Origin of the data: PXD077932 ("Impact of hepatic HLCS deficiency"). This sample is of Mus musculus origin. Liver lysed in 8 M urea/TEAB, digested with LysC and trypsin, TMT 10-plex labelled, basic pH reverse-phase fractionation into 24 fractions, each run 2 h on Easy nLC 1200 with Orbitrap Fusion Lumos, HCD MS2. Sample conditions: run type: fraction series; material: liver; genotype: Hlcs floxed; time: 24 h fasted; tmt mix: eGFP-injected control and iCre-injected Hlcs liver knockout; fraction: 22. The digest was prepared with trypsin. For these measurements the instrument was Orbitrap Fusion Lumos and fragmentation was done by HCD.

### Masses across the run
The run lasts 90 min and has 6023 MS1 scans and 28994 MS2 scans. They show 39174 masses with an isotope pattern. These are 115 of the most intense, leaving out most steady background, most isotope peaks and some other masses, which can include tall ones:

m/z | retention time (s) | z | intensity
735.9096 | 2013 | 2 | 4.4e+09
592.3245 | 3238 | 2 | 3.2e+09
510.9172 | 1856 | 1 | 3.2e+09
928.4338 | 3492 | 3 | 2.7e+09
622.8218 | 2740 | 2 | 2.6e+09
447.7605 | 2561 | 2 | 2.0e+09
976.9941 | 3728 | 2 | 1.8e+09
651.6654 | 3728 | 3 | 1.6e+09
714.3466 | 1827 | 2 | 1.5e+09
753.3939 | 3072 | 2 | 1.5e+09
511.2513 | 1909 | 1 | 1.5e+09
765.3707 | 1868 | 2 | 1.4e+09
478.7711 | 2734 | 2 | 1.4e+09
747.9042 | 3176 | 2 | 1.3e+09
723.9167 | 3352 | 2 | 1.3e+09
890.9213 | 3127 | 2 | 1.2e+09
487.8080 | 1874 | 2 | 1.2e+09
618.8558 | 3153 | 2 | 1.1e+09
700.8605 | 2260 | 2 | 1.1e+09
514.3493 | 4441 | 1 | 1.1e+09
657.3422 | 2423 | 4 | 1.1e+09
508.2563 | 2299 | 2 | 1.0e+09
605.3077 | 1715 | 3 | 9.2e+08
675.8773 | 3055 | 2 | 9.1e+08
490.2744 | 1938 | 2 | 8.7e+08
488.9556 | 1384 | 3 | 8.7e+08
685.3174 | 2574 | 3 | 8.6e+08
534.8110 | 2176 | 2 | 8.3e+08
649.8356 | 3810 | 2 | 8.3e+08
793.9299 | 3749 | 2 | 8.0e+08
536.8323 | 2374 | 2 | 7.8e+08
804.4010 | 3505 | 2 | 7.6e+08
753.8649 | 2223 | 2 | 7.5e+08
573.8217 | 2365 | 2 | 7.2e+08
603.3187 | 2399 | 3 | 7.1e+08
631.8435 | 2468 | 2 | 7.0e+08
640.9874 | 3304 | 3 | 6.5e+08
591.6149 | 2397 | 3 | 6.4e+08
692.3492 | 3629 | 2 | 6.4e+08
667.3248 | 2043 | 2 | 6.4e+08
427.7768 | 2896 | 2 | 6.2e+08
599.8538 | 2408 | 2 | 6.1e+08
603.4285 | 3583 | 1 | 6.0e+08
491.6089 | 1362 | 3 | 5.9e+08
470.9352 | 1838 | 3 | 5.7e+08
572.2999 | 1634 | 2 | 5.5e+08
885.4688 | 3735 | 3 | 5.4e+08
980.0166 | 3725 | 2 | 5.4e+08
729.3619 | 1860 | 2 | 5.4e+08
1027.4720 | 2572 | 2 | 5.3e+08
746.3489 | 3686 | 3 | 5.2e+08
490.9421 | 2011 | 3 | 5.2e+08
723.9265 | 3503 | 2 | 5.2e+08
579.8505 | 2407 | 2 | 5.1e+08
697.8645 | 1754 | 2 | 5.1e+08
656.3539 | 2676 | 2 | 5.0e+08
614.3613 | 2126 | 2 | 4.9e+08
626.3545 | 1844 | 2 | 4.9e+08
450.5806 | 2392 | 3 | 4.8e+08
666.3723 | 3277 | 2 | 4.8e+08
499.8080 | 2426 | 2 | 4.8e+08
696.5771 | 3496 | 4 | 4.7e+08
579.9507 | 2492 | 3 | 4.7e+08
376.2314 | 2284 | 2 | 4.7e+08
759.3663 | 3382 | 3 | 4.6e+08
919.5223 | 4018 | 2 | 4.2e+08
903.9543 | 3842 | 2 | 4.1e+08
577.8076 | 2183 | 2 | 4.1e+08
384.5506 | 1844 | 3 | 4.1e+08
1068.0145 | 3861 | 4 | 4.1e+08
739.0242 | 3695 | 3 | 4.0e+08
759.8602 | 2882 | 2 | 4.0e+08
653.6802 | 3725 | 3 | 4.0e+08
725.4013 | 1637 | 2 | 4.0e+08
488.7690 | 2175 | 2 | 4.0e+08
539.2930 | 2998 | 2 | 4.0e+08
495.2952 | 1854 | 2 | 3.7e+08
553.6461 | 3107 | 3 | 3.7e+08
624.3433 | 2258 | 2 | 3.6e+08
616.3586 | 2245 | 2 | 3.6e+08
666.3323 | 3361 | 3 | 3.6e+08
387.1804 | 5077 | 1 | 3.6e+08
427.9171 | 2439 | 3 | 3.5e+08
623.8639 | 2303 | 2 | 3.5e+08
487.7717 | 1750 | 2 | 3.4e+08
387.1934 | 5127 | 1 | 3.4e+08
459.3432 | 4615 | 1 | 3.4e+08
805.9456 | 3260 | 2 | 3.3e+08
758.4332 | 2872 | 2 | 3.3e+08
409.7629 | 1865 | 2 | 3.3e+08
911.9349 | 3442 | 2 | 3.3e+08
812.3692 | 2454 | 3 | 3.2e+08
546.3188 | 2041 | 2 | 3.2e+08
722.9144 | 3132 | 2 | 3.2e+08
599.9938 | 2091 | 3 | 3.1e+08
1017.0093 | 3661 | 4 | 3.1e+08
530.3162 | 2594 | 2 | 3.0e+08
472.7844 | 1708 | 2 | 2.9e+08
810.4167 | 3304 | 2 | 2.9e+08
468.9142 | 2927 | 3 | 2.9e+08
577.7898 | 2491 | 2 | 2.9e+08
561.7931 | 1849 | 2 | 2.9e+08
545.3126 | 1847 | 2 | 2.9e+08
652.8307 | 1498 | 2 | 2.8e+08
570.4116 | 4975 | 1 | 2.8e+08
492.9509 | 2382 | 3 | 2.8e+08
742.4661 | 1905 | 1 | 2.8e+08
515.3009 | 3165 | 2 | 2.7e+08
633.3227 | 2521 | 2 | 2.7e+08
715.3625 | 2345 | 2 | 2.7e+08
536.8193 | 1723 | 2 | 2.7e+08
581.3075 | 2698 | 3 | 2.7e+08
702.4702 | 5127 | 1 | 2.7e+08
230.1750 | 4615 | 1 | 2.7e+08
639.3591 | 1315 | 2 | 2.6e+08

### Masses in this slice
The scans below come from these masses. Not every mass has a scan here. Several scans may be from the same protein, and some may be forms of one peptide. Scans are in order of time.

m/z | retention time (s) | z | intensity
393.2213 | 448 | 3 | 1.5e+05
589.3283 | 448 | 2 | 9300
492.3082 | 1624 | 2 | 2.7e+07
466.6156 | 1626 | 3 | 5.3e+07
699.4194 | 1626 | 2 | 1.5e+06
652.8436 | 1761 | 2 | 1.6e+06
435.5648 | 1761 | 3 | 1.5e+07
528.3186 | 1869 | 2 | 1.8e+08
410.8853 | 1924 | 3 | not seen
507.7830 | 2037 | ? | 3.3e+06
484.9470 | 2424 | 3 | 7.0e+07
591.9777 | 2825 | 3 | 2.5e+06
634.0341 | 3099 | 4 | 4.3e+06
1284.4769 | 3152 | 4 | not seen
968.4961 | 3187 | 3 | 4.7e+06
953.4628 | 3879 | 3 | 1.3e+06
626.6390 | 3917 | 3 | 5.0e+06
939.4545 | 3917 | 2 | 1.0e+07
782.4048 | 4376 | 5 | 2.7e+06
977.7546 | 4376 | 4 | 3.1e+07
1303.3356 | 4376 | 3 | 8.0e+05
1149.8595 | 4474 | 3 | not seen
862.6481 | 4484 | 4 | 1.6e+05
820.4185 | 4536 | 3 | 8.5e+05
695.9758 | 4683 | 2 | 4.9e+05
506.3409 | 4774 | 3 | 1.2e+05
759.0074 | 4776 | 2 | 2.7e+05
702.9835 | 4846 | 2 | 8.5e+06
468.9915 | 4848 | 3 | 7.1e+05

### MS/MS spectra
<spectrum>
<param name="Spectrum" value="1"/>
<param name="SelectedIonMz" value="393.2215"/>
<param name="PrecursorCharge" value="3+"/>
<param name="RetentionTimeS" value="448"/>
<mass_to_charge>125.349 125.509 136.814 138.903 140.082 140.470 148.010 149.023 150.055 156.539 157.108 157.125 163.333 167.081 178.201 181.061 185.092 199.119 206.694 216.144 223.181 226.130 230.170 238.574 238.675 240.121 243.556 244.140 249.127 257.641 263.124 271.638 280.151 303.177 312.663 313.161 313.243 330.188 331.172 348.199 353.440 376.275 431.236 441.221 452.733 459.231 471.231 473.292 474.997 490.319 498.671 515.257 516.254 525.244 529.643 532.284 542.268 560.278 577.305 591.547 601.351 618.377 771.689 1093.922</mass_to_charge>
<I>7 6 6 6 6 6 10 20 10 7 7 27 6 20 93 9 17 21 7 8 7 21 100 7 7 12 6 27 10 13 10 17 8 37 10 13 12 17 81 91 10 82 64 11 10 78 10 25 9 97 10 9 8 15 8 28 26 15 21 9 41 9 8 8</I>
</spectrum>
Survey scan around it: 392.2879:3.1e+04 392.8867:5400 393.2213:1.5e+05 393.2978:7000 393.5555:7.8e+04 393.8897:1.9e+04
Peak assignments: 376.275 -> y1 +K(tmt); 490.319 -> y2 +N; 618.377 -> y3 +Q; 244.140 -> b2 +RS; 331.172 -> b3 +S; 459.231 -> b4 +Q; 560.278 -> b5 +T; 473.292 -> y2-NH3; 601.351 -> y3-NH3; 226.130 -> b2-H2O; 313.161 -> b3-H2O; 441.221 -> b4-H2O; 542.268 -> b5-H2O; 271.638 -> b5-H2O++; 216.144 -> a2; 303.177 -> a3; 431.236 -> a4; 532.284 -> a5; 230.170 -> tag ion
Likeliest peptide: RSSQTQNK(tmt)
Conf.: near certain

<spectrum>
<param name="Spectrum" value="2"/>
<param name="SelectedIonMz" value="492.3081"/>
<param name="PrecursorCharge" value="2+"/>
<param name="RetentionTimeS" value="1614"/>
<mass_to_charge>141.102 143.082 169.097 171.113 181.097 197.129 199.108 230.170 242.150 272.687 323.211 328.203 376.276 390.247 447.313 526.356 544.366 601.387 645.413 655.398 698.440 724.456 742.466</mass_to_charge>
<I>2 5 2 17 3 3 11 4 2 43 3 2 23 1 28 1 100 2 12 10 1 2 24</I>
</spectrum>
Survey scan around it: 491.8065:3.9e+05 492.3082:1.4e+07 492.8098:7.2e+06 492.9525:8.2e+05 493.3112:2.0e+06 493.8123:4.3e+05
Peak assignments: 376.276 -> y1 +K(tmt); 447.313 -> y2 +A; 544.366 -> y3 +P; 645.413 -> y4 +T; 323.211 -> y4++; 742.466 -> y5 +P; 143.082 -> b2 +AA; 242.150 -> b3 +V; 526.356 -> y3-H2O; 724.456 -> y5-H2O; 141.102 -> internal PA-CO; 169.097 -> internal PA; 171.113 -> internal AV; 181.097 -> internal PT-H2O; 197.129 -> internal VP; 199.108 -> internal PT; 230.170 -> tag ion
Likeliest peptide: AAVPTPAK(tmt)
Conf.: near certain

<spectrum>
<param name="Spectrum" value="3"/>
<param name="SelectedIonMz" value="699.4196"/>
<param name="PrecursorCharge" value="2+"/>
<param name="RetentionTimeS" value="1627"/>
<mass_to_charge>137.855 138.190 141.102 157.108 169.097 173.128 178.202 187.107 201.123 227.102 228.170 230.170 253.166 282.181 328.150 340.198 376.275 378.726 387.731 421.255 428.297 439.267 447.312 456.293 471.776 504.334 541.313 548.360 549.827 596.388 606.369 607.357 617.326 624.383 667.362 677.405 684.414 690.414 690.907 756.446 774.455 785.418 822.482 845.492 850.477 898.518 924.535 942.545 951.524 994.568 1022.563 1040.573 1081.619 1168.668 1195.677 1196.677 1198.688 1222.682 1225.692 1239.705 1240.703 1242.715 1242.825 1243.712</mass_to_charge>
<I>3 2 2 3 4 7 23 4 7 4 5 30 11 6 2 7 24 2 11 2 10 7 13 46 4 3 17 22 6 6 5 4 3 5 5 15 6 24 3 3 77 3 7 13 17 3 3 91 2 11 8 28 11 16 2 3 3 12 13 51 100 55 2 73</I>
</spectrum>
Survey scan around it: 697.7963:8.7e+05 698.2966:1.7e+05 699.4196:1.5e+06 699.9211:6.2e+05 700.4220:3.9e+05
Peak assignments: 376.275 -> y1 +K(tmt); 447.312 -> y2 +A; 548.360 -> y3 +T; 677.405 -> y4 +E; 774.455 -> y5 +P; 387.731 -> y5++; 845.492 -> y6 +A; 942.545 -> y7 +P; 471.776 -> y7++; 549.827 -> y8++ +R; 606.369 -> y9++ +I; 187.107 -> b2 +VS; 456.293 -> b4 +IR; 624.383 -> b6 +PA; 850.477 -> b8 +PE; 951.524 -> b9 +T; 1022.563 -> b10 +A; 756.446 -> y5-H2O; 378.726 -> y5-H2O++; 924.535 -> y7-H2O; 1081.619 -> y8-NH3; 541.313 -> y8-NH3++; 169.097 -> b2-H2O; 282.181 -> b3-H2O; 439.267 -> b4-NH3; 607.357 -> b6-NH3; 428.297 -> a4; 596.388 -> a6; 822.482 -> a8; 994.568 -> a10; 690.414 -> p-H2O++; 690.907 -> p-NH3++; 173.128 -> internal SI-CO; 201.123 -> internal SI; 227.102 -> internal PE; 328.150 -> internal PET; 230.170 -> tag ion
Likeliest peptide: VSIRPAPETAK(tmt)
Conf.: near certain

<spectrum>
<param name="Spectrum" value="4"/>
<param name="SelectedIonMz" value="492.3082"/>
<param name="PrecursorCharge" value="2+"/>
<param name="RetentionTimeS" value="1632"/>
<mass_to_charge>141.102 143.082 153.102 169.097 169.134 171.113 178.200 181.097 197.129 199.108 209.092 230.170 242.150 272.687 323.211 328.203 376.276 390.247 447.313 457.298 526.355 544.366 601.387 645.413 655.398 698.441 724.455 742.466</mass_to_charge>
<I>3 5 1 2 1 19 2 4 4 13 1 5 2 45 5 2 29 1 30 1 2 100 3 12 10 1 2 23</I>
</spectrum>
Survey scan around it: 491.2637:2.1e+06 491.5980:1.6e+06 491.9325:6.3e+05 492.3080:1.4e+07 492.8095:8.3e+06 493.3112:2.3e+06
The same precursor as scan 2 and at about the same time. The peaks in common include scan 2's b2, b3, y1, y2, y3, y4, y4++ and y5.
Peak assignments: 376.276 -> y1 +K(tmt); 447.313 -> y2 +A; 544.366 -> y3 +P; 645.413 -> y4 +T; 323.211 -> y4++; 742.466 -> y5 +P; 143.082 -> b2 +AA; 242.150 -> b3 +V; 526.355 -> y3-H2O; 724.455 -> y5-H2O; 141.102 -> internal PA-CO; 169.097 -> internal PA; 169.134 -> internal VP-CO; 171.113 -> internal AV; 181.097 -> internal PT-H2O; 197.129 -> internal VP; 199.108 -> internal PT; 230.170 -> tag ion
Likeliest peptide: AAVPTPAK(tmt)
Conf.: near certain

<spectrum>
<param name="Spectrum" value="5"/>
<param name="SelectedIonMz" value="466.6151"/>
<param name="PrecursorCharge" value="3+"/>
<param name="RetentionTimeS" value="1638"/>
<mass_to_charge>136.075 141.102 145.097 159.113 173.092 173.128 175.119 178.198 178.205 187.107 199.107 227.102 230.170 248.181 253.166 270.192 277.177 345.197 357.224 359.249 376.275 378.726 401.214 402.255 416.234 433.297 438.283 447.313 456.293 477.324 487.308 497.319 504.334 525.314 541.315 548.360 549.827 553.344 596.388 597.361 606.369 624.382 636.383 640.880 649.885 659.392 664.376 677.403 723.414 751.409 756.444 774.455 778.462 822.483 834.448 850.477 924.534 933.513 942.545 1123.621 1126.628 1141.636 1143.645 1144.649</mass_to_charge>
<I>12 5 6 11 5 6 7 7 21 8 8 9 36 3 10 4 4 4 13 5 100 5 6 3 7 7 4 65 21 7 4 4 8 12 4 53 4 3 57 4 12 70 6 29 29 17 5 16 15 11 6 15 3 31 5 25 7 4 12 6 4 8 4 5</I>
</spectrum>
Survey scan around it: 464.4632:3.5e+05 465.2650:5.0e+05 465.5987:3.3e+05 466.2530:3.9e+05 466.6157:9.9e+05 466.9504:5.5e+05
The same neutral mass as scan 3, in a different charge state and at about the same time. Shared peaks include that scan's y1, y2, y3, y4, y5, y7, y8++ and y9++.
Peak assignments: 376.275 -> y1 +K(tmt); 447.313 -> y2 +A; 548.360 -> y3 +T; 677.403 -> y4 +E; 774.455 -> y5 +P; 942.545 -> y7 +PA; 549.827 -> y8++ +R; 606.369 -> y9++ +I; 649.885 -> y10++ +S; 187.107 -> b2 +VS; 456.293 -> b4 +IR; 553.344 -> b5 +P; 277.177 -> b5++; 624.382 -> b6 +A; 850.477 -> b8 +PE; 359.249 -> y1-NH3; 659.392 -> y4-H2O; 756.444 -> y5-H2O; 378.726 -> y5-H2O++; 924.534 -> y7-H2O; 541.315 -> y8-NH3++; 597.361 -> y9-H2O++; 640.880 -> y10-H2O++; 438.283 -> b4-H2O; 933.513 -> b9-H2O; 159.113 -> a2; 596.388 -> a6; 822.483 -> a8; 145.097 -> internal TA-CO; 173.092 -> internal TA; 199.107 -> internal PE-CO; 227.102 -> internal PE; 270.192 -> internal IR; 357.224 -> internal SIR; 230.170 -> tag ion
Likeliest peptide: VSIRPAPETAK(tmt)
Conf.: near certain

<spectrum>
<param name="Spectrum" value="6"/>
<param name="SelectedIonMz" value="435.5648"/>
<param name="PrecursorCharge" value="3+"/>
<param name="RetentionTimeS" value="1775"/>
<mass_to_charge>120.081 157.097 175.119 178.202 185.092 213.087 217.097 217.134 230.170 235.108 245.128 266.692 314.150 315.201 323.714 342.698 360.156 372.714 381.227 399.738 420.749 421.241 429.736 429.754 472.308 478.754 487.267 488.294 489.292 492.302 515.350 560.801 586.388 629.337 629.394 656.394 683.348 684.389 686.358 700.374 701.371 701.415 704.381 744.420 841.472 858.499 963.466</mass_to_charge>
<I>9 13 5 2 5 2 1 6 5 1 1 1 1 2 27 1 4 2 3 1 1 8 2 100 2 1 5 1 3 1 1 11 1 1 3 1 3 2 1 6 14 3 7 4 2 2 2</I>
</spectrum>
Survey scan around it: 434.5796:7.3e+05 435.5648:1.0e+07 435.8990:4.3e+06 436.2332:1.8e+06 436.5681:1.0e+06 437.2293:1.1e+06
Peak assignments: 175.119 -> y1 +R; 266.692 -> y2++ +K(tmt); 323.714 -> y3++ +N; 381.227 -> y4++ +D; 858.499 -> y5 +P; 429.754 -> y5++; 487.267 -> y6++ +D; 560.801 -> y7++ +F; 185.092 -> b2 +SP; 515.350 -> y2-NH3; 629.394 -> y3-NH3; 315.201 -> y3-NH3++; 744.420 -> y4-NH3; 372.714 -> y4-NH3++; 841.472 -> y5-NH3; 420.749 -> y5-H2O++; 421.241 -> y5-NH3++; 478.754 -> y6-NH3++; 314.150 -> b3-H2O; 157.097 -> a2; 213.087 -> internal DP; 217.134 -> internal PF-CO; 245.128 -> internal PF; 360.156 -> internal PFD; 472.308 -> internal NK(tmt); 684.389 -> internal PDNK(tmt); 120.081 -> F immonium; 230.170 -> tag ion
Likeliest peptide: SPFDPDNK(tmt)R
Conf.: near certain

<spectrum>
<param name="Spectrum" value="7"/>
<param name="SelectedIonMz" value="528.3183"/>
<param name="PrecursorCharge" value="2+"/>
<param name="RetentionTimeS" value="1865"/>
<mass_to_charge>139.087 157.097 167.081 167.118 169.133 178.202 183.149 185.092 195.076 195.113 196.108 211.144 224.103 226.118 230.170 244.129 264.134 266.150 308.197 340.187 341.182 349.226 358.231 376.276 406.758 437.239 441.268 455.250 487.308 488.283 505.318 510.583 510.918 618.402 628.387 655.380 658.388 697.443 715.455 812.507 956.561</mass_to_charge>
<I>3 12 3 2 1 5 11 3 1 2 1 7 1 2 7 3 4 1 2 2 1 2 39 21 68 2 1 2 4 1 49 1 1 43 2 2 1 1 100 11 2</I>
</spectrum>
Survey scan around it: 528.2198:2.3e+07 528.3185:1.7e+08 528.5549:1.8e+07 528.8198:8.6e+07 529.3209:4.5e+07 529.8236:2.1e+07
Peak assignments: 376.276 -> y1 +K(tmt); 505.318 -> y2 +E; 618.402 -> y3 +L; 715.455 -> y4 +P; 358.231 -> y4++; 812.507 -> y5 +P; 406.758 -> y5++; 956.561 -> y7 +GS; 157.097 -> b2 +VG; 244.129 -> b3 +S; 341.182 -> b4 +P; 487.308 -> y2-H2O; 697.443 -> y4-H2O; 349.226 -> y4-H2O++; 441.268 -> y6-H2O++; 139.087 -> b2-H2O; 226.118 -> b3-H2O; 167.081 -> internal SP-H2O; 167.118 -> internal PP-CO; 183.149 -> internal PL-CO; 185.092 -> internal SP; 195.113 -> internal PP; 211.144 -> internal PL; 308.197 -> internal PPL; 340.187 -> internal PLE; 437.239 -> internal PPLE; 230.170 -> tag ion
Likeliest peptide: VGSPPLEK(tmt)
Conf.: near certain

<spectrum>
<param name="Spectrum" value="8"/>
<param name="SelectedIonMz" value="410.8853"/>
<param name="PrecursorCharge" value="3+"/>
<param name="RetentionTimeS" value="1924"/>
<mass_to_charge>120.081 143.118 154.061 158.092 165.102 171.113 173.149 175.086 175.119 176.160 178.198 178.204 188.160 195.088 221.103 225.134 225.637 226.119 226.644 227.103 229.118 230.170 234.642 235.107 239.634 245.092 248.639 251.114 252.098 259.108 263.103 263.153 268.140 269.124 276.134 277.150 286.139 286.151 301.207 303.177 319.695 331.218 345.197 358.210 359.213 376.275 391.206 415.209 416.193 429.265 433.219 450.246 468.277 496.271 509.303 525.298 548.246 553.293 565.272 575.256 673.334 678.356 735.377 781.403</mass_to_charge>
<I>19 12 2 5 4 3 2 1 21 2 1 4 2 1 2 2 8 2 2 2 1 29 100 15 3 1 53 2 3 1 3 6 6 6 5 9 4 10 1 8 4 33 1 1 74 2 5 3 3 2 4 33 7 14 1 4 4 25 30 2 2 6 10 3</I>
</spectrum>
Peak assignments: 175.119 -> y1 +R; 303.177 -> y2 +Q; 450.246 -> y3 +F; 565.272 -> y4 +D; 678.356 -> y5 +L; 735.377 -> y6 +G; 359.213 -> b1 +(tmt)-E; 496.271 -> b2 +H; 248.639 -> b2++; 553.293 -> b3 +G; 277.150 -> b3++; 781.403 -> b5 +LD; 391.206 -> b5++; 158.092 -> y1-NH3; 286.151 -> y2-NH3; 433.219 -> y3-NH3; 548.246 -> y4-NH3; 239.634 -> b2-H2O++; 331.218 -> a1; 468.277 -> a2; 525.298 -> a3; 143.118 -> internal GL-CO; 171.113 -> internal GL; 195.088 -> internal HG; 229.118 -> internal LD; 235.107 -> internal DF-CO; 263.103 -> internal DF; 276.134 -> internal FQ; 286.139 -> internal GLD; 120.081 -> F immonium; 230.170 -> tag ion
Likeliest peptide: (tmt)-EHGLDFQR
Conf.: near certain

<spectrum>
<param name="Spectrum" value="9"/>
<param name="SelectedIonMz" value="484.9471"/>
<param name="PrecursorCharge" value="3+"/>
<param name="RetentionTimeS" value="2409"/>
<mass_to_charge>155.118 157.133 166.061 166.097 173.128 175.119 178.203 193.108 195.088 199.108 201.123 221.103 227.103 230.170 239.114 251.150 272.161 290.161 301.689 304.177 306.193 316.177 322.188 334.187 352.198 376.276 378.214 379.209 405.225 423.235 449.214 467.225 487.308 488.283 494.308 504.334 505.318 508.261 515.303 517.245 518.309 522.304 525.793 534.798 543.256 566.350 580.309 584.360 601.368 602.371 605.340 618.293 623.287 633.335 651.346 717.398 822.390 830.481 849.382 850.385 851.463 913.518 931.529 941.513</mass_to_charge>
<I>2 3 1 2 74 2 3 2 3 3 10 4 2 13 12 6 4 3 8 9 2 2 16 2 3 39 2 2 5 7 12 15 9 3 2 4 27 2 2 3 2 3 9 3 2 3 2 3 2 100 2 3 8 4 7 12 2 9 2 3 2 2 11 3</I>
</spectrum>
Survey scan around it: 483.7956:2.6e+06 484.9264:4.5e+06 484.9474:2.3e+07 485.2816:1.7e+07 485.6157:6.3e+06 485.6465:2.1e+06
Peak assignments: 376.276 -> y1 +K(tmt); 505.318 -> y2 +E; 602.371 -> y3 +P; 301.689 -> y3++; 717.398 -> y4 +D; 830.481 -> y5 +L; 931.529 -> y6 +T; 534.798 -> y7++ +H; 201.123 -> b2 +TV; 272.161 -> b3 +A; 522.304 -> b5 +IH; 851.463 -> b8 +TLD; 487.308 -> y2-H2O; 584.360 -> y3-H2O; 913.518 -> y6-H2O; 525.793 -> y7-H2O++; 605.340 -> b6-H2O; 173.128 -> a2; 494.308 -> a5; 199.108 -> internal PE-CO; 221.103 -> internal HT-H2O; 227.103 -> internal PE; 239.114 -> internal HT; 251.150 -> internal IH; 322.188 -> internal AIH; 334.187 -> internal IHT-H2O; 352.198 -> internal IHT; 423.235 -> internal AIHT; 467.225 -> internal HTLD; 230.170 -> tag ion
Likeliest peptide: TVAIHTLDPEK(tmt)
Conf.: near certain

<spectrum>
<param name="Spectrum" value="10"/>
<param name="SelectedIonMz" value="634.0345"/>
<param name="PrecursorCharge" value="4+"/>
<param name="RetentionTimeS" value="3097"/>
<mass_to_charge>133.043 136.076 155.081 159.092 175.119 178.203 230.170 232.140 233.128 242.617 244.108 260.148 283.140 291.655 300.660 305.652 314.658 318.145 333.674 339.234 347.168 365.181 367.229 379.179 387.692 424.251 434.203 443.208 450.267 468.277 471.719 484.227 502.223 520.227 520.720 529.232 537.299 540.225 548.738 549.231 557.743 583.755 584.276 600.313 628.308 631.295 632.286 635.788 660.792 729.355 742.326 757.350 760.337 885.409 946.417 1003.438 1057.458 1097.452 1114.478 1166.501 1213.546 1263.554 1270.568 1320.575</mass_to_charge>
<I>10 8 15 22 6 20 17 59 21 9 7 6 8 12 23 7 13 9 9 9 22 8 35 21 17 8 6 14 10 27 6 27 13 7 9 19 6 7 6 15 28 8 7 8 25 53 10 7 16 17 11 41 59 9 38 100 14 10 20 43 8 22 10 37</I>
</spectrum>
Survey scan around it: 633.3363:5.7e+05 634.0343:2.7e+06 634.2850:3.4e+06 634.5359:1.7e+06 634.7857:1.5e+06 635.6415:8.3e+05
Peak assignments: 175.119 -> y1 +R; 232.140 -> y2 +G; 347.168 -> y3 +D; 484.227 -> y4 +H; 242.617 -> y4++; 631.295 -> y5 +F; 760.337 -> y6 +E; 946.417 -> y7 +W; 1003.438 -> y8 +G; 502.223 -> y8++; 1166.501 -> y9 +Y; 583.755 -> y9++; 1263.554 -> y10 +P; 632.286 -> y10++; 1320.575 -> y11 +G; 660.792 -> y11++; 367.229 -> b1 +(tmt)-H; 468.277 -> b2 +T; 628.308 -> b3 +C(cam); 314.658 -> b3++; 757.350 -> b4 +E; 379.179 -> b4++; 885.409 -> b5 +Q; 443.208 -> b5++; 471.719 -> b6++ +G; 1057.458 -> b7 +D; 529.232 -> b7++; 1114.478 -> b8 +G; 557.743 -> b8++; 1213.546 -> b9 +V; 1270.568 -> b10 +G; 635.788 -> b10++; 742.326 -> y6-H2O; 450.267 -> b2-H2O; 305.652 -> b3-H2O++; 434.203 -> b5-H2O++; 520.227 -> b7-H2O++; 520.720 -> b7-NH3++; 1097.452 -> b8-NH3; 548.738 -> b8-H2O++; 549.231 -> b8-NH3++; 339.234 -> a1; 600.313 -> a3; 729.355 -> a4; 155.081 -> internal GP; 244.108 -> internal GW; 318.145 -> internal GPY; 133.043 -> C(cam) immonium; 136.076 -> Y immonium; 159.092 -> W immonium; 230.170 -> tag ion
Likeliest peptide: (tmt)-HTC(cam)EQGDGVGPYGWEFHDGR
Conf.: near certain

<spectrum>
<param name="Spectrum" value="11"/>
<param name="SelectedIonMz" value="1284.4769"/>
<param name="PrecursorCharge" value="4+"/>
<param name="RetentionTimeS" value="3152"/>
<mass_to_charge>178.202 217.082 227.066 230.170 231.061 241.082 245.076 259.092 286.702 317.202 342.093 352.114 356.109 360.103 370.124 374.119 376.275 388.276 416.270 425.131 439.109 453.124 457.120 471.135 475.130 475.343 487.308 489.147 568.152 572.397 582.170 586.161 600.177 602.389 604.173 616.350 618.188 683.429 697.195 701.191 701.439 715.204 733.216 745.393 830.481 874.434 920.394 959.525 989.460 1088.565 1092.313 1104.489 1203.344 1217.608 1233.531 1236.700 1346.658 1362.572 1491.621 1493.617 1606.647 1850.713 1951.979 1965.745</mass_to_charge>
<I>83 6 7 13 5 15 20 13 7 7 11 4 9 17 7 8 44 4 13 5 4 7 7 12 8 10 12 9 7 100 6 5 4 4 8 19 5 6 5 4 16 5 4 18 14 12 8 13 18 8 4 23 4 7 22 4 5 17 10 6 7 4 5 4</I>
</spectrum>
Peak assignments: 376.275 -> y1 +K(tmt); 475.343 -> y2 +V; 572.397 -> y3 +P; 286.702 -> y3++; 701.439 -> y4 +E; 830.481 -> y5 +E; 959.525 -> y6 +E; 1088.565 -> y7 +E; 1217.608 -> y8 +E; 1346.658 -> y9 +E; 317.202 -> b1 +(tmt)-S; 416.270 -> b2 +V; 487.308 -> b3 +A; 616.350 -> b4 +E; 745.393 -> b5 +E; 874.434 -> b6 +E; 989.460 -> b7 +D; 1104.489 -> b8 +D; 1233.531 -> b9 +E; 1362.572 -> b10 +E; 1491.621 -> b11 +E; 1606.647 -> b12 +D; 1850.713 -> b14 +ED; 1965.745 -> b15 +D; 683.429 -> y4-H2O; 388.276 -> a2; 217.082 -> internal ED-CO; 227.066 -> internal ED-H2O; 231.061 -> internal DD; 241.082 -> internal EE-H2O; 245.076 -> internal ED; 259.092 -> internal EE; 342.093 -> internal EDD-H2O; 356.109 -> internal EED-H2O; 360.103 -> internal EDD; 374.119 -> internal EED; 475.130 -> internal DEDD; 489.147 -> internal EEDD; 230.170 -> tag ion
Likeliest peptide: (tmt)-SVAEEEDDEEEDEDDEDEDDEEEDDEDDDEEEEEEEPVK(tmt)
Conf.: near certain

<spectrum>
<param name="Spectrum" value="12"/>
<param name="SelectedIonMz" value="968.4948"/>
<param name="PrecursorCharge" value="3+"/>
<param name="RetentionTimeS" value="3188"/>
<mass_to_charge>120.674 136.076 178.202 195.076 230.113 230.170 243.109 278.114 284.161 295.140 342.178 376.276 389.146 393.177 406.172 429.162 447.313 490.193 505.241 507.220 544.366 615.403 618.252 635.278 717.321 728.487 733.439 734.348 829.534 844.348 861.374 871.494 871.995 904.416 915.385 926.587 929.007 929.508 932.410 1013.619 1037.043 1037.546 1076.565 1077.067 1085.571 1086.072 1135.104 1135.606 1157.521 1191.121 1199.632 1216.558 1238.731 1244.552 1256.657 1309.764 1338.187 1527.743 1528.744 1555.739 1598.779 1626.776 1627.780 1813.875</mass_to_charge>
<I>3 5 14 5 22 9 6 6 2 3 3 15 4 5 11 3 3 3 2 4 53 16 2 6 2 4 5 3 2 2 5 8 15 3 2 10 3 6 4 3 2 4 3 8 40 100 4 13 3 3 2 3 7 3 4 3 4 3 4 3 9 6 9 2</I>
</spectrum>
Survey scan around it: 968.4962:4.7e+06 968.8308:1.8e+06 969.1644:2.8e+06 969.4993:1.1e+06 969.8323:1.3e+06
Peak assignments: 376.276 -> y1 +K(tmt); 447.313 -> y2 +A; 544.366 -> y3 +P; 615.403 -> y4 +A; 728.487 -> y5 +L; 829.534 -> y6 +T; 926.587 -> y7 +P; 1013.619 -> y8 +S; 1238.731 -> y10 +PQ; 1309.764 -> y11 +A; 733.439 -> y12++ +R; 871.494 -> y14++ +FE; 929.007 -> y15++ +D; 1037.043 -> y17++ +SE; 1085.571 -> y18++ +P; 1135.104 -> y19++ +V; 230.113 -> b2 +TQ; 393.177 -> b3 +Y; 507.220 -> b4 +N; 635.278 -> b5 +Q; 734.348 -> b6 +V; 1076.565 -> y18-H2O++; 1077.067 -> y18-NH3++; 490.193 -> b4-NH3; 618.252 -> b5-NH3; 717.321 -> b6-NH3; 243.109 -> internal NQ; 278.114 -> internal YN; 284.161 -> internal VPS; 342.178 -> internal NQV; 406.172 -> internal QYN; 429.162 -> internal PSED; 505.241 -> internal YNQV; 136.076 -> Y immonium; 230.170 -> tag ion; 871.995 -> y14++ 13C; 929.508 -> y15++ 13C; 1037.546 -> y17++ 13C; 1086.072 -> y18++ 13C
Likeliest peptide: TQYNQVPSEDFERAPQSPTLAPAK(tmt)
Conf.: near certain

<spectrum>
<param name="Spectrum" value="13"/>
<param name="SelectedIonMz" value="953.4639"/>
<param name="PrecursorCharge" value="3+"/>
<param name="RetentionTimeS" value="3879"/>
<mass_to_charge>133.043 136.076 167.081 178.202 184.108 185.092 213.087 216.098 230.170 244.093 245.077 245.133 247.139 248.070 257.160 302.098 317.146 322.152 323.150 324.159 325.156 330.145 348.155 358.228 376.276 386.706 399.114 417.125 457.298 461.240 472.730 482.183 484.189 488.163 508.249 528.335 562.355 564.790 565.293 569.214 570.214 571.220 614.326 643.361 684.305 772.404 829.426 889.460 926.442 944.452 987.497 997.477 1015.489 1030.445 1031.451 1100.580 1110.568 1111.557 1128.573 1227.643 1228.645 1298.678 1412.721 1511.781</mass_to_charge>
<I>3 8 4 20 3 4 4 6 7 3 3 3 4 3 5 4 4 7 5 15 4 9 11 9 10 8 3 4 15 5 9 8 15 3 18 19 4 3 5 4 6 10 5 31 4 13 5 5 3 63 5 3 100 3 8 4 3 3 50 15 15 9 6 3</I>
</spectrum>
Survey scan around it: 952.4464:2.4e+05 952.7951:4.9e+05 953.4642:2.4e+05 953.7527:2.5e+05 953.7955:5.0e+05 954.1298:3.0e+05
Peak assignments: 358.228 -> b1 +(tmt)-Q; 829.426 -> b5; 944.452 -> b6 +D; 472.730 -> b6++; 926.442 -> b6-H2O; 133.043 -> C(cam) immonium; 230.170 -> tag ion
Likeliest peptide: (tmt)-QGEERDPEVELEHQQC(cam)LAAFSR isolated at M+1
Conf.: toss-up

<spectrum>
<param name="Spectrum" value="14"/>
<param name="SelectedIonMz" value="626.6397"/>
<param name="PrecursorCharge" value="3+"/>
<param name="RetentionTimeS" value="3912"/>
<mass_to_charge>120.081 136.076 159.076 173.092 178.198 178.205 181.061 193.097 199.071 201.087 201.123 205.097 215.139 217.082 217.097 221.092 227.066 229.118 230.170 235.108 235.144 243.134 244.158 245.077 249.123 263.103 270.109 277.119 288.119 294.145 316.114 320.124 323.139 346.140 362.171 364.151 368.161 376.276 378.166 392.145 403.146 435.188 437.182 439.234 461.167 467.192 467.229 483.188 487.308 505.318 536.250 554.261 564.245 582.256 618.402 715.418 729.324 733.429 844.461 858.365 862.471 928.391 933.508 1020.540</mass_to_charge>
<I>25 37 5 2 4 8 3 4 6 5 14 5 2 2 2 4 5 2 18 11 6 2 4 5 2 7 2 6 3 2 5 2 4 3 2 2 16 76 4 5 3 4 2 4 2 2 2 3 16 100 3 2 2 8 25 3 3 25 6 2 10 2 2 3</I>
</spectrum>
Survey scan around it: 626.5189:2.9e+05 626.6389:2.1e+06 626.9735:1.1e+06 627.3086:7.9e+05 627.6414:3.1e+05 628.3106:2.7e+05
Peak assignments: 376.276 -> y1 +K(tmt); 505.318 -> y2 +E; 618.402 -> y3 +L; 733.429 -> y4 +D; 862.471 -> y5 +E; 933.508 -> y6 +A; 1020.540 -> y7 +S; 205.097 -> b2 +FG; 368.161 -> b3 +Y; 467.229 -> b4 +V; 582.256 -> b5 +D; 729.324 -> b6 +F; 858.365 -> b7 +E; 487.308 -> y2-H2O; 244.158 -> y2-H2O++; 715.418 -> y4-H2O; 844.461 -> y5-H2O; 564.245 -> b5-H2O; 439.234 -> a4; 554.261 -> a5; 159.076 -> internal SA; 173.092 -> internal AE-CO; 193.097 -> internal GY-CO; 199.071 -> internal ES-H2O; 201.087 -> internal AE; 201.123 -> internal DL-CO; 215.139 -> internal LE-CO; 217.082 -> internal ES; 221.092 -> internal GY; 227.066 -> internal ED-H2O; 229.118 -> internal DL; 235.108 -> internal DF-CO; 243.134 -> internal LE; 245.077 -> internal ED; 249.123 -> internal FE-CO; 263.103 -> internal DF; 270.109 -> internal ESA-H2O; 277.119 -> internal FE; 288.119 -> internal ESA; 316.114 -> internal AED; 346.140 -> internal FES-H2O; 362.171 -> internal VDF; 364.151 -> internal FES; 378.166 -> internal YVD; 392.145 -> internal DFE; 403.146 -> internal SAED; 435.188 -> internal GYVD; 120.081 -> F immonium; 136.076 -> Y immonium; 230.170 -> tag ion
Likeliest peptide: FGYVDFESAEDLEK(tmt)
Conf.: near certain

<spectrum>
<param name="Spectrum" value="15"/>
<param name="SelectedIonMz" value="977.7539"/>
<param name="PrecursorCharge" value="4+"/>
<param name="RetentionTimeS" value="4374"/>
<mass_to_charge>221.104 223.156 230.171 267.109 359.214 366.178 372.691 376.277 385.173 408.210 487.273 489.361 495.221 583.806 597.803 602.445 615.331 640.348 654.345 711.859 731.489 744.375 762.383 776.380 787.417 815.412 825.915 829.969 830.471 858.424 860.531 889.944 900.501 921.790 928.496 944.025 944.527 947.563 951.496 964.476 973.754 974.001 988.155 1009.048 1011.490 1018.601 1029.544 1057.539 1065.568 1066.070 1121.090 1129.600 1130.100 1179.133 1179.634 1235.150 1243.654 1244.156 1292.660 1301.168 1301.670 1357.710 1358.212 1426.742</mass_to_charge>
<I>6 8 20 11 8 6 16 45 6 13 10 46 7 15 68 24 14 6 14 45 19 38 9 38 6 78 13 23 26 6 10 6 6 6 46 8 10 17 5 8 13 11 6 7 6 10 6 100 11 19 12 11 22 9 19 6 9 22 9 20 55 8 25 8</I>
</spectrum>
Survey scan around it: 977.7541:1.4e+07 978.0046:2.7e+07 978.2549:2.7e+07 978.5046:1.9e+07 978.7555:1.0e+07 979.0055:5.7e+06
Peak assignments: 376.277 -> y1 +K(tmt); 489.361 -> y2 +L; 602.445 -> y3 +I; 731.489 -> y4 +E; 860.531 -> y5 +E; 947.563 -> y6 +S; 1018.601 -> y7 +A; 829.969 -> y12++; 944.025 -> y14++ +ID; 1065.568 -> y16++ +NE; 1129.600 -> y17++ +Q; 1179.133 -> y18++ +V; 1243.654 -> y19++ +E; 1301.168 -> y20++ +D; 1357.710 -> y21++ +I; 359.214 -> b1 +(tmt)-E; 487.273 -> b2 +Q; 615.331 -> b3 +Q; 744.375 -> b4 +E; 815.412 -> b5 +A; 928.496 -> b6 +I; 1057.539 -> b7 +E; 597.803 -> b8++ +H; 654.345 -> b9++ +I; 711.859 -> b10++ +D; 776.380 -> b11++ +E; 825.915 -> b12++ +V; 889.944 -> b13++ +Q; 1011.490 -> b15++ +NE; 1121.090 -> y17-NH3++; 1235.150 -> y19-NH3++; 1292.660 -> y20-NH3++; 787.417 -> a5; 900.501 -> a6; 1029.544 -> a7; 267.109 -> internal EH; 366.178 -> internal HID; 495.221 -> internal EHID; 230.171 -> tag ion; 830.471 -> y12++ 13C; 944.527 -> y14++ 13C; 1066.070 -> y16++ 13C; 1130.100 -> y17++ 13C; 1179.634 -> y18++ 13C; 1244.156 -> y19++ 13C; 1301.670 -> y20++ 13C
Likeliest peptide: (tmt)-EQQEAIEHIDEVQNEIDRLNEQASEEILK(tmt)
Conf.: near certain

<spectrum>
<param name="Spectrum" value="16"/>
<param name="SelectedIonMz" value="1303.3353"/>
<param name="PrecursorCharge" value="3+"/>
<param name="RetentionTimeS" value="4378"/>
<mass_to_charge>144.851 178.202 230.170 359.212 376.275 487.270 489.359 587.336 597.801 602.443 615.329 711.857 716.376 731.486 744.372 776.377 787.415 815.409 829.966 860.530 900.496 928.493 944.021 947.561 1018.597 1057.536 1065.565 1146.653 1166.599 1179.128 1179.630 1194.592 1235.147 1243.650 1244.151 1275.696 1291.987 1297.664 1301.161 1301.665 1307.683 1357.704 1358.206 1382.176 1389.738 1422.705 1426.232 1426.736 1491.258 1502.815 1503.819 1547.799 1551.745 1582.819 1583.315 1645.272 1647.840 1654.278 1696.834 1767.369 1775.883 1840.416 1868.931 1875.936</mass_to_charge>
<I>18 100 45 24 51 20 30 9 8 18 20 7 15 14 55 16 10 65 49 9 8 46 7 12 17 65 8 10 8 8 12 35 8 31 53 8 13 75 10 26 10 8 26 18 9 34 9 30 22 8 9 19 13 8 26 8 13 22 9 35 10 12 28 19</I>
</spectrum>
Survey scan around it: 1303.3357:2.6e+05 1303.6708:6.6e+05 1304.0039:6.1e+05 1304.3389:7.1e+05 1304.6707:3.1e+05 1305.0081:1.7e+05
The same neutral mass as scan 15, at another charge and at about the same time. The peaks in common include scan 15's y7, y12++, y14++, y16++, y18++, y19++, y20++ and y21++.
Peak assignments: 376.275 -> y1 +K(tmt); 489.359 -> y2 +L; 602.443 -> y3 +I; 731.486 -> y4 +E; 860.530 -> y5 +E; 947.561 -> y6 +S; 1018.597 -> y7 +A; 1146.653 -> y8 +Q; 1275.696 -> y9 +E; 1389.738 -> y10 +N; 1502.815 -> y11 +L; 829.966 -> y12++ +R; 944.021 -> y14++ +ID; 1065.565 -> y16++ +NE; 1179.128 -> y18++ +VQ; 1243.650 -> y19++ +E; 1301.161 -> y20++ +D; 1357.704 -> y21++ +I; 1426.232 -> y22++ +H; 1582.819 -> y25++ +AIE; 359.212 -> b1 +(tmt)-E; 487.270 -> b2 +Q; 615.329 -> b3 +Q; 744.372 -> b4 +E; 815.409 -> b5 +A; 928.493 -> b6 +I; 1057.536 -> b7 +E; 1194.592 -> b8 +H; 597.801 -> b8++; 1307.683 -> b9 +I; 1422.705 -> b10 +D; 711.857 -> b10++; 1551.745 -> b11 +E; 776.377 -> b11++; 1645.272 -> b26-NH3++; 587.336 -> a3; 716.376 -> a4; 787.415 -> a5; 900.496 -> a6; 1166.599 -> a8; 1297.664 -> p-NH3+++; 230.170 -> tag ion; 1179.630 -> y18++ 13C; 1244.151 -> y19++ 13C; 1301.665 -> y20++ 13C; 1358.206 -> y21++ 13C; 1503.819 -> y11 13C; 1583.315 -> y25++ 13C
Likeliest peptide: (tmt)-EQQEAIEHIDEVQNEIDRLNEQASEEILK(tmt)
Conf.: near certain

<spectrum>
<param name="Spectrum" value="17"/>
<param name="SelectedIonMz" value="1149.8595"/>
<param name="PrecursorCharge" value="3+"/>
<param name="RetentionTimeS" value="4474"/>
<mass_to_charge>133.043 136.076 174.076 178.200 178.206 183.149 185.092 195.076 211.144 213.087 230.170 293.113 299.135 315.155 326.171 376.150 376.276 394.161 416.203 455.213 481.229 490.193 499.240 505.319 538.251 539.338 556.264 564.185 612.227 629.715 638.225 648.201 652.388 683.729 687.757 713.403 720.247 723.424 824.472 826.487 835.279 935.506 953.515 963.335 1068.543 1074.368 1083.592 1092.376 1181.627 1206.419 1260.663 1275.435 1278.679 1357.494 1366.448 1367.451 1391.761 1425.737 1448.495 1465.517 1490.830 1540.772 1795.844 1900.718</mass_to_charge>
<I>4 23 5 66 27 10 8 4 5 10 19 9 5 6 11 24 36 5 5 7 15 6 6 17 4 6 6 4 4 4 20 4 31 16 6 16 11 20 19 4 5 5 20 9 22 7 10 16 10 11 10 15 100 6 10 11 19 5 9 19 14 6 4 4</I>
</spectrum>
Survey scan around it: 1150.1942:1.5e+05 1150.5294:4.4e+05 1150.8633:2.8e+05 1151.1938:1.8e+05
Peak assignments: 376.276 -> y1 +K(tmt); 505.319 -> y2 +E; 652.388 -> y3 +F; 723.424 -> y4 +A; 824.472 -> y5 +T; 953.515 -> y6 +E; 1068.543 -> y7 +D; 1181.627 -> y8 +L; 1278.679 -> y9 +P; 1391.761 -> y10 +L; 1490.830 -> y11 +V; 213.087 -> b2 +DP; 490.193 -> b4 +NY; 720.247 -> b6 +DD; 835.279 -> b7 +D; 963.335 -> b8 +Q; 1092.376 -> b9 +E; 1206.419 -> b10 +N; 1366.448 -> b11 +C(cam); 1465.517 -> b12 +V; 935.506 -> y6-H2O; 1260.663 -> y9-H2O; 195.076 -> b2-H2O; 1074.368 -> b9-H2O; 1448.495 -> b12-NH3; 185.092 -> a2; 299.135 -> a3; 183.149 -> internal LP-CO; 211.144 -> internal LP; 293.113 -> internal YE; 326.171 -> internal PLD; 376.150 -> internal YET-H2O; 394.161 -> internal YET; 455.213 -> internal PLDE; 556.264 -> internal PLDET; 133.043 -> C(cam) immonium; 136.076 -> Y immonium; 230.170 -> tag ion; 1367.451 -> b11 13C
Likeliest peptide: DPNYDDDQENC(cam)VYETVVLPLDETAFEK(tmt)
Conf.: near certain

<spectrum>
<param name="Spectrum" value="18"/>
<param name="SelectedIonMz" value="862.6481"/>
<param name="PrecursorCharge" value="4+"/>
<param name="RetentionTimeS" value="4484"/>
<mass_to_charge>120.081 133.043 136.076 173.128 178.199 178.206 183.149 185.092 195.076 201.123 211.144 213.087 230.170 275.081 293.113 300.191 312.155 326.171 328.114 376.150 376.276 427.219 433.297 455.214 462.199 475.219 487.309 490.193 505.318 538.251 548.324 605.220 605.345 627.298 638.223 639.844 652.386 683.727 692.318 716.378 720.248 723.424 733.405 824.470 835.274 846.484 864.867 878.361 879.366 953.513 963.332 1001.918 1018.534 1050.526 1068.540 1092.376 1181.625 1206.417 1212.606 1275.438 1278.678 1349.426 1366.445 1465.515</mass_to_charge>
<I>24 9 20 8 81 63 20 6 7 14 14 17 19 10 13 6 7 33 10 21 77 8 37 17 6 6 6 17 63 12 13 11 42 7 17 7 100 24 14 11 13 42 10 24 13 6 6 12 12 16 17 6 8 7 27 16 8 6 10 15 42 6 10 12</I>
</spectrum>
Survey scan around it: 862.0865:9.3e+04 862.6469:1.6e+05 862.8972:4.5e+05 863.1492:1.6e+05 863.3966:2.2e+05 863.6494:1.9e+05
The same neutral mass as scan 17, in a different charge state and at about the same time. Recurring here: scan 17's y2, y3, y4, y5, y6, y7, y8 and y9.
Peak assignments: 376.276 -> y1 +K(tmt); 505.318 -> y2 +E; 652.386 -> y3 +F; 723.424 -> y4 +A; 824.470 -> y5 +T; 953.513 -> y6 +E; 1068.540 -> y7 +D; 1181.625 -> y8 +L; 1278.678 -> y9 +P; 639.844 -> y9++; 213.087 -> b2 +DP; 490.193 -> b4 +NY; 605.220 -> b5 +D; 720.248 -> b6 +D; 835.274 -> b7 +D; 963.332 -> b8 +Q; 1092.376 -> b9 +E; 1206.417 -> b10 +N; 1366.445 -> b11 +C(cam); 1465.515 -> b12 +V; 487.309 -> y2-H2O; 1050.526 -> y7-H2O; 195.076 -> b2-H2O; 1349.426 -> b11-NH3; 185.092 -> a2; 462.199 -> a4; 173.128 -> internal TV-CO; 183.149 -> internal LP-CO; 201.123 -> internal TV; 211.144 -> internal LP; 275.081 -> internal NC(cam); 293.113 -> internal YE; 300.191 -> internal TVV; 326.171 -> internal PLD; 455.214 -> internal PLDE; 627.298 -> internal PLDETA; 120.081 -> F immonium; 133.043 -> C(cam) immonium; 136.076 -> Y immonium; 230.170 -> tag ion
Likeliest peptide: DPNYDDDQENC(cam)VYETVVLPLDETAFEK(tmt)
Conf.: near certain

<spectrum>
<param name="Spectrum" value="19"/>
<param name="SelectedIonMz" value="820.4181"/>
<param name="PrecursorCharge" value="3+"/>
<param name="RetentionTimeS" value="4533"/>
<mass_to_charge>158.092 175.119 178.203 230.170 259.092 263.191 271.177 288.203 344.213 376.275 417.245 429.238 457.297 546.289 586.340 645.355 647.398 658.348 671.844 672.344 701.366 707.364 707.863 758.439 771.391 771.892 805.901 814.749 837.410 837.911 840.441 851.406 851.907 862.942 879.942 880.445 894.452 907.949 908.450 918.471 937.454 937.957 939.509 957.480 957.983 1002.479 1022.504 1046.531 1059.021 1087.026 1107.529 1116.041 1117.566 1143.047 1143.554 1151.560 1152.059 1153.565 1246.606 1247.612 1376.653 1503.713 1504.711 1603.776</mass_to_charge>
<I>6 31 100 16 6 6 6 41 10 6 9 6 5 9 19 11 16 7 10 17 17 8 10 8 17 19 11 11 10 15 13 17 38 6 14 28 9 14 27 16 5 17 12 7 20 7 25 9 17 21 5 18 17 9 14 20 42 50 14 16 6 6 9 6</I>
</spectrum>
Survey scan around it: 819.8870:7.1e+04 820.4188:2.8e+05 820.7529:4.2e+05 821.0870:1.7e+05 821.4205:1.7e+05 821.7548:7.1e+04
Peak assignments: 175.119 -> y1 +R; 288.203 -> y2 +L; 417.245 -> y3 +E; 546.289 -> y4 +E; 645.355 -> y5 +V; 758.439 -> y6 +L; 918.471 -> y7 +C(cam); 1046.531 -> y8 +Q; 1117.566 -> y9 +A; 1246.606 -> y10 +E; 1503.713 -> y12 +QE; 879.942 -> y14++ +RV; 937.454 -> y15++ +D; 344.213 -> b1 +(tmt)-N; 457.297 -> b2 +I; 586.340 -> b3 +E; 701.366 -> b4 +D; 429.238 -> b5++ +R; 671.844 -> b9++; 707.364 -> b10++ +A; 771.391 -> b11++ +Q; 851.406 -> b12++ +C(cam); 907.949 -> b13++ +L; 957.480 -> b14++ +V; 158.092 -> y1-NH3; 271.177 -> y2-NH3; 840.441 -> b5-NH3; 939.509 -> b6-NH3; 814.749 -> p-NH3+++; 230.170 -> tag ion; 707.863 -> b10++ 13C; 771.892 -> b11++ 13C; 880.445 -> y14++ 13C; 908.450 -> b13++ 13C; 1247.612 -> y10 13C; 1504.711 -> y12 13C
Likeliest peptide: (tmt)-NIEDRVQEEAQC(cam)LVEELR
Conf.: near certain

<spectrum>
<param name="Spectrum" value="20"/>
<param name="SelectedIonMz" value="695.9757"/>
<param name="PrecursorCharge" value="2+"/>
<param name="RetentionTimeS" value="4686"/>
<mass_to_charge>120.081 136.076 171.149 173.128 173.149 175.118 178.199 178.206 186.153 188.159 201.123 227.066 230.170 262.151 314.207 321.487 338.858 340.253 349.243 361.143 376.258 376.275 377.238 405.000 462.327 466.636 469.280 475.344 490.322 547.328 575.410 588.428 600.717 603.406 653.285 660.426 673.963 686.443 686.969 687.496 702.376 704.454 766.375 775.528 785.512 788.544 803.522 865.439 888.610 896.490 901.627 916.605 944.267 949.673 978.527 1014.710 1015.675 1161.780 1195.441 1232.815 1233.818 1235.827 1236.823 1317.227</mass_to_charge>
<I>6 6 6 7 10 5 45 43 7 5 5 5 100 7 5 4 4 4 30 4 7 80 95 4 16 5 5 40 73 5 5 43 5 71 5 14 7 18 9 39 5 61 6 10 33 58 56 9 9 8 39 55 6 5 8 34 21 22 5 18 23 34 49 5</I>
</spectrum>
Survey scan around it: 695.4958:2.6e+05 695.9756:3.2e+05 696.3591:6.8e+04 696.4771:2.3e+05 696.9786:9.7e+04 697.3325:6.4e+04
Peak assignments: 376.275 -> y1 +K(tmt); 475.344 -> y2 +V; 588.428 -> y3 +L; 687.496 -> y4 +V; 788.544 -> y5 +T; 901.627 -> y6 +L; 1014.710 -> y7 +L; 377.238 -> b1 +(tmt)-F; 490.322 -> b2 +L; 603.406 -> b3 +L; 704.454 -> b4 +T; 803.522 -> b5 +V; 916.605 -> b6 +L; 1015.675 -> b7 +V; 686.443 -> b4-H2O; 785.512 -> b5-H2O; 349.243 -> a1; 462.327 -> a2; 575.410 -> a3; 775.528 -> a5; 888.610 -> a6; 686.969 -> p-H2O++; 173.128 -> internal TV-CO; 201.123 -> internal TV; 314.207 -> internal LTV; 120.081 -> F immonium; 230.170 -> tag ion
Likeliest peptide: (tmt)-FLLTVLVK(tmt)
Conf.: near certain

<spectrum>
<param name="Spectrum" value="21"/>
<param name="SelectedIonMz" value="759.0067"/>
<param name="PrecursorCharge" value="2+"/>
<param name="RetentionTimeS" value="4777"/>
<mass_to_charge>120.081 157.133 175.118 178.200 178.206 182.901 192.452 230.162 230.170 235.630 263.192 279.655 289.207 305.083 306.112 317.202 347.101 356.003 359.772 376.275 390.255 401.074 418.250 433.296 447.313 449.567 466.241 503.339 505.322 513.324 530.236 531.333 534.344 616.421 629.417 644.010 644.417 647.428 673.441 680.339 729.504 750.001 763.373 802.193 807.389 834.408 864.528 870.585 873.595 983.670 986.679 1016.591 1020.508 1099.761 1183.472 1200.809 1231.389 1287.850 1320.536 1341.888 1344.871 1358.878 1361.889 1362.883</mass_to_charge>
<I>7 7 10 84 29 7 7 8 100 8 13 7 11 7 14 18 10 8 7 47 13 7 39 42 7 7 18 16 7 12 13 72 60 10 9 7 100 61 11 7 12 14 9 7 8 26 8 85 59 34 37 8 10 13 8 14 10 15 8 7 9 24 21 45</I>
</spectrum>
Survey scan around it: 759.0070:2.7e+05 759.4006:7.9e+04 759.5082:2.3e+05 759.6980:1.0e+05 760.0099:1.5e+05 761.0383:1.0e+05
Peak assignments: 376.275 -> y1 +K(tmt); 433.296 -> y2 +G; 534.344 -> y3 +T; 647.428 -> y4 +L; 873.595 -> y6 +LL; 986.679 -> y7 +L; 1099.761 -> y8 +L; 1200.809 -> y9 +T; 317.202 -> b1 +(tmt)-S; 418.250 -> b2 +T; 531.333 -> b3 +L; 644.417 -> b4 +L; 870.585 -> b6 +LL; 983.670 -> b7 +L; 629.417 -> y4-H2O; 513.324 -> b3-H2O; 289.207 -> a1; 390.255 -> a2; 503.339 -> a3; 616.421 -> a4; 750.001 -> p-H2O++; 230.170 -> tag ion
Likeliest peptide: (tmt)-STLLLLLTGK(tmt)
Conf.: near certain

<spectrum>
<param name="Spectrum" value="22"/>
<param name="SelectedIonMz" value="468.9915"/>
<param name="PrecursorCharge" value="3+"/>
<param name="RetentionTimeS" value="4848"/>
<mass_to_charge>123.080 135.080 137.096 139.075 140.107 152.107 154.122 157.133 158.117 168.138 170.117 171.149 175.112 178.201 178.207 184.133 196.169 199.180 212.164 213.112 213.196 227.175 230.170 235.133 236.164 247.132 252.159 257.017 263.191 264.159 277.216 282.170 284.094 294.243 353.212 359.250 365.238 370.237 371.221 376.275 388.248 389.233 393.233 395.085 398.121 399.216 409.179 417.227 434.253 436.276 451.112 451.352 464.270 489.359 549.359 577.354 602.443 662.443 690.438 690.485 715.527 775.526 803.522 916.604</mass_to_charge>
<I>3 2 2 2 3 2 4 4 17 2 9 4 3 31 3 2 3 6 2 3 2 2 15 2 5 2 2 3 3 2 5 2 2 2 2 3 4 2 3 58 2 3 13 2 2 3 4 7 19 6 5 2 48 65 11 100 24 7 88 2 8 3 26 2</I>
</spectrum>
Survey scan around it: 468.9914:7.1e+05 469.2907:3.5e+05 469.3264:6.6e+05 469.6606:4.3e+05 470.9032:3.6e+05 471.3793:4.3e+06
Peak assignments: 376.275 -> y1 +K(tmt); 489.359 -> y2 +L; 602.443 -> y3 +L; 715.527 -> y4 +L; 393.233 -> b1 +(tmt)-Y; 464.270 -> b2 +A; 577.354 -> b3 +L; 690.438 -> b4 +L; 803.522 -> b5 +L; 916.604 -> b6 +L; 359.250 -> y1-NH3; 365.238 -> a1; 436.276 -> a2; 549.359 -> a3; 662.443 -> a4; 775.526 -> a5; 199.180 -> internal LL-CO; 227.175 -> internal LL; 230.170 -> tag ion
Likeliest peptide: (tmt)-YALLLLLK(tmt)
Conf.: very likely
Runners-up: (tmt)-YAILLLLK(tmt) [long shot]
I/L variants: identical fragment masses.

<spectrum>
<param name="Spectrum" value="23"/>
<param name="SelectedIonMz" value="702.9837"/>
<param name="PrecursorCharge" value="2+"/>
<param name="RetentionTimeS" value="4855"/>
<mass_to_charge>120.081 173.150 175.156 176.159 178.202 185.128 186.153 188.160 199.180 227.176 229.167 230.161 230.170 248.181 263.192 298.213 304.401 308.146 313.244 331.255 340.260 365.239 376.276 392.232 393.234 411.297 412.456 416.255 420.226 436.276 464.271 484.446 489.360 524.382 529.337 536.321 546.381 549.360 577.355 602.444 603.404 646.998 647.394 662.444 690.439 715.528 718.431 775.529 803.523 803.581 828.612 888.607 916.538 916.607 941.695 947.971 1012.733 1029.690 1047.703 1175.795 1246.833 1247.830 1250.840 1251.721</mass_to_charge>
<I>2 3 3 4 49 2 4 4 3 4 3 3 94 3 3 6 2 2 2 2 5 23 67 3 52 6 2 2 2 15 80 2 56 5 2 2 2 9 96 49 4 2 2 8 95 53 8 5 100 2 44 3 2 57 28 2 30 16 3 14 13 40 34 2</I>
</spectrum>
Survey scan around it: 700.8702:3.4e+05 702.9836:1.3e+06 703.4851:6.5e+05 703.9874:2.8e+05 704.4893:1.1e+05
Same neutral mass as scan 22, at another charge and at about the same time. The peaks in common include scan 22's b3, b4, b5, b6, y1, y2, y3 and y4.
Peak assignments: 376.276 -> y1 +K(tmt); 489.360 -> y2 +L; 602.444 -> y3 +L; 715.528 -> y4 +L; 828.612 -> y5 +L; 941.695 -> y6 +L; 1012.733 -> y7 +A; 393.234 -> b1 +(tmt)-Y; 464.271 -> b2 +A; 577.355 -> b3 +L; 690.439 -> b4 +L; 803.523 -> b5 +L; 916.607 -> b6 +L; 1029.690 -> b7 +L; 365.239 -> a1; 436.276 -> a2; 549.360 -> a3; 662.444 -> a4; 775.529 -> a5; 888.607 -> a6; 185.128 -> internal AL; 199.180 -> internal LL-CO; 227.176 -> internal LL; 298.213 -> internal ALL; 340.260 -> internal LLL; 411.297 -> internal ALLL; 230.170 -> tag ion
Likeliest peptide: (tmt)-YALLLLLK(tmt)
Conf.: very likely
Runners-up: (tmt)-YAILLLLK(tmt) [long shot]
I/L variants: identical fragment masses.

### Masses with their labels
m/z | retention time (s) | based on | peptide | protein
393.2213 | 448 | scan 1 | RSSQTQNK(tmt) | Set
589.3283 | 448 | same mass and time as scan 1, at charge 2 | RSSQTQNK(tmt) | Set
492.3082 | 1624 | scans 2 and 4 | AAVPTPAK(tmt) | Ncl
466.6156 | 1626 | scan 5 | VSIRPAPETAK(tmt) | C3
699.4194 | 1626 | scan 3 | VSIRPAPETAK(tmt) | C3
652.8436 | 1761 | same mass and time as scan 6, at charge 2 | SPFDPDNK(tmt)R | Sardh
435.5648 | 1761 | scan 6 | SPFDPDNK(tmt)R | Sardh
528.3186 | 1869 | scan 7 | VGSPPLEK(tmt) | Hadhb
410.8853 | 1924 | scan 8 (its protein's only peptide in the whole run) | (tmt)-EHGLDFQR | Pmvk (rests on one peptide)
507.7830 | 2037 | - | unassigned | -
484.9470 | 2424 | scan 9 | TVAIHTLDPEK(tmt) | C3
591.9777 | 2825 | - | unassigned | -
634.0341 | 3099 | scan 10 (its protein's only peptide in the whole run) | (tmt)-HTC(cam)EQGDGVGPYGWEFHDGR | Mogs (rests on one peptide)
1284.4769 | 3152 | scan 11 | (tmt)-SVAEEEDDEEEDEDDEDEDDEEEDDEDDDEEEEEEEPVK(tmt) | Ncl
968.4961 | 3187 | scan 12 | TQYNQVPSEDFERAPQSPTLAPAK(tmt) | Cxadr
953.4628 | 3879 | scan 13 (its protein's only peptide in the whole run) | (tmt)-QGEERDPEVELEHQQC(cam)LAAFSR isolated at M+1 (uncertain) | Naa35, if the peptide is right (rests on one peptide)
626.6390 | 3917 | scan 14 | FGYVDFESAEDLEK(tmt) | Ncl
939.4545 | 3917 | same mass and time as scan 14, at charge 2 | FGYVDFESAEDLEK(tmt) | Ncl
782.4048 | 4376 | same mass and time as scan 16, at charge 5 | (tmt)-EQQEAIEHIDEVQNEIDRLNEQASEEILK(tmt) | Set
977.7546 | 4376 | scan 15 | (tmt)-EQQEAIEHIDEVQNEIDRLNEQASEEILK(tmt) | Set
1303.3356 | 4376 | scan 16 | (tmt)-EQQEAIEHIDEVQNEIDRLNEQASEEILK(tmt) | Set
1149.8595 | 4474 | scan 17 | DPNYDDDQENC(cam)VYETVVLPLDETAFEK(tmt) | Pdcd4
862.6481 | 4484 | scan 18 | DPNYDDDQENC(cam)VYETVVLPLDETAFEK(tmt) | Pdcd4
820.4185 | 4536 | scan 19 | (tmt)-NIEDRVQEEAQC(cam)LVEELR | Cyp2c29 (or a close relative)
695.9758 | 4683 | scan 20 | (tmt)-FLLTVLVK(tmt) | Cxadr
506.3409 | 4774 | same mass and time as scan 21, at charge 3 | (tmt)-STLLLLLTGK(tmt) | Abcf1
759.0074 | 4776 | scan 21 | (tmt)-STLLLLLTGK(tmt) | Abcf1
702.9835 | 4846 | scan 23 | (tmt)-YALLLLLK(tmt) | Cyp2c29 (or a close relative)
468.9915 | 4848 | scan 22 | (tmt)-YALLLLLK(tmt) | Cyp2c29 (or a close relative)

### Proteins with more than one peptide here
- Scans 1, 15 and 16: 2 peptides of Protein SET (Set, Q9EQU5). These scans cover residues 39-67 and 181-188 of its 289 residues.
- Scans 2, 4, 11 and 14: 3 peptides of Nucleolin (Ncl, P09405). These scans cover residues 72-79, 238-276 and 351-364 of its 707 residues.
- Scans 3, 5 and 9: 2 peptides of Complement C3 (C3, P01027). These scans cover residues 941-951 and 1365-1375 of its 1663 residues.
- Scans 12 and 20: 2 peptides of Coxsackievirus and adenovirus receptor homolog (Cxadr, P97792). These scans cover residues 133-140 and 316-339 of its 365 residues.
- Scans 19, 22 and 23: 2 peptides of Cytochrome P450 2C29 (Cyp2c29, Q64458). These scans cover residues 140-157 and 308-315 of its 490 residues. Each could also come from a close relative.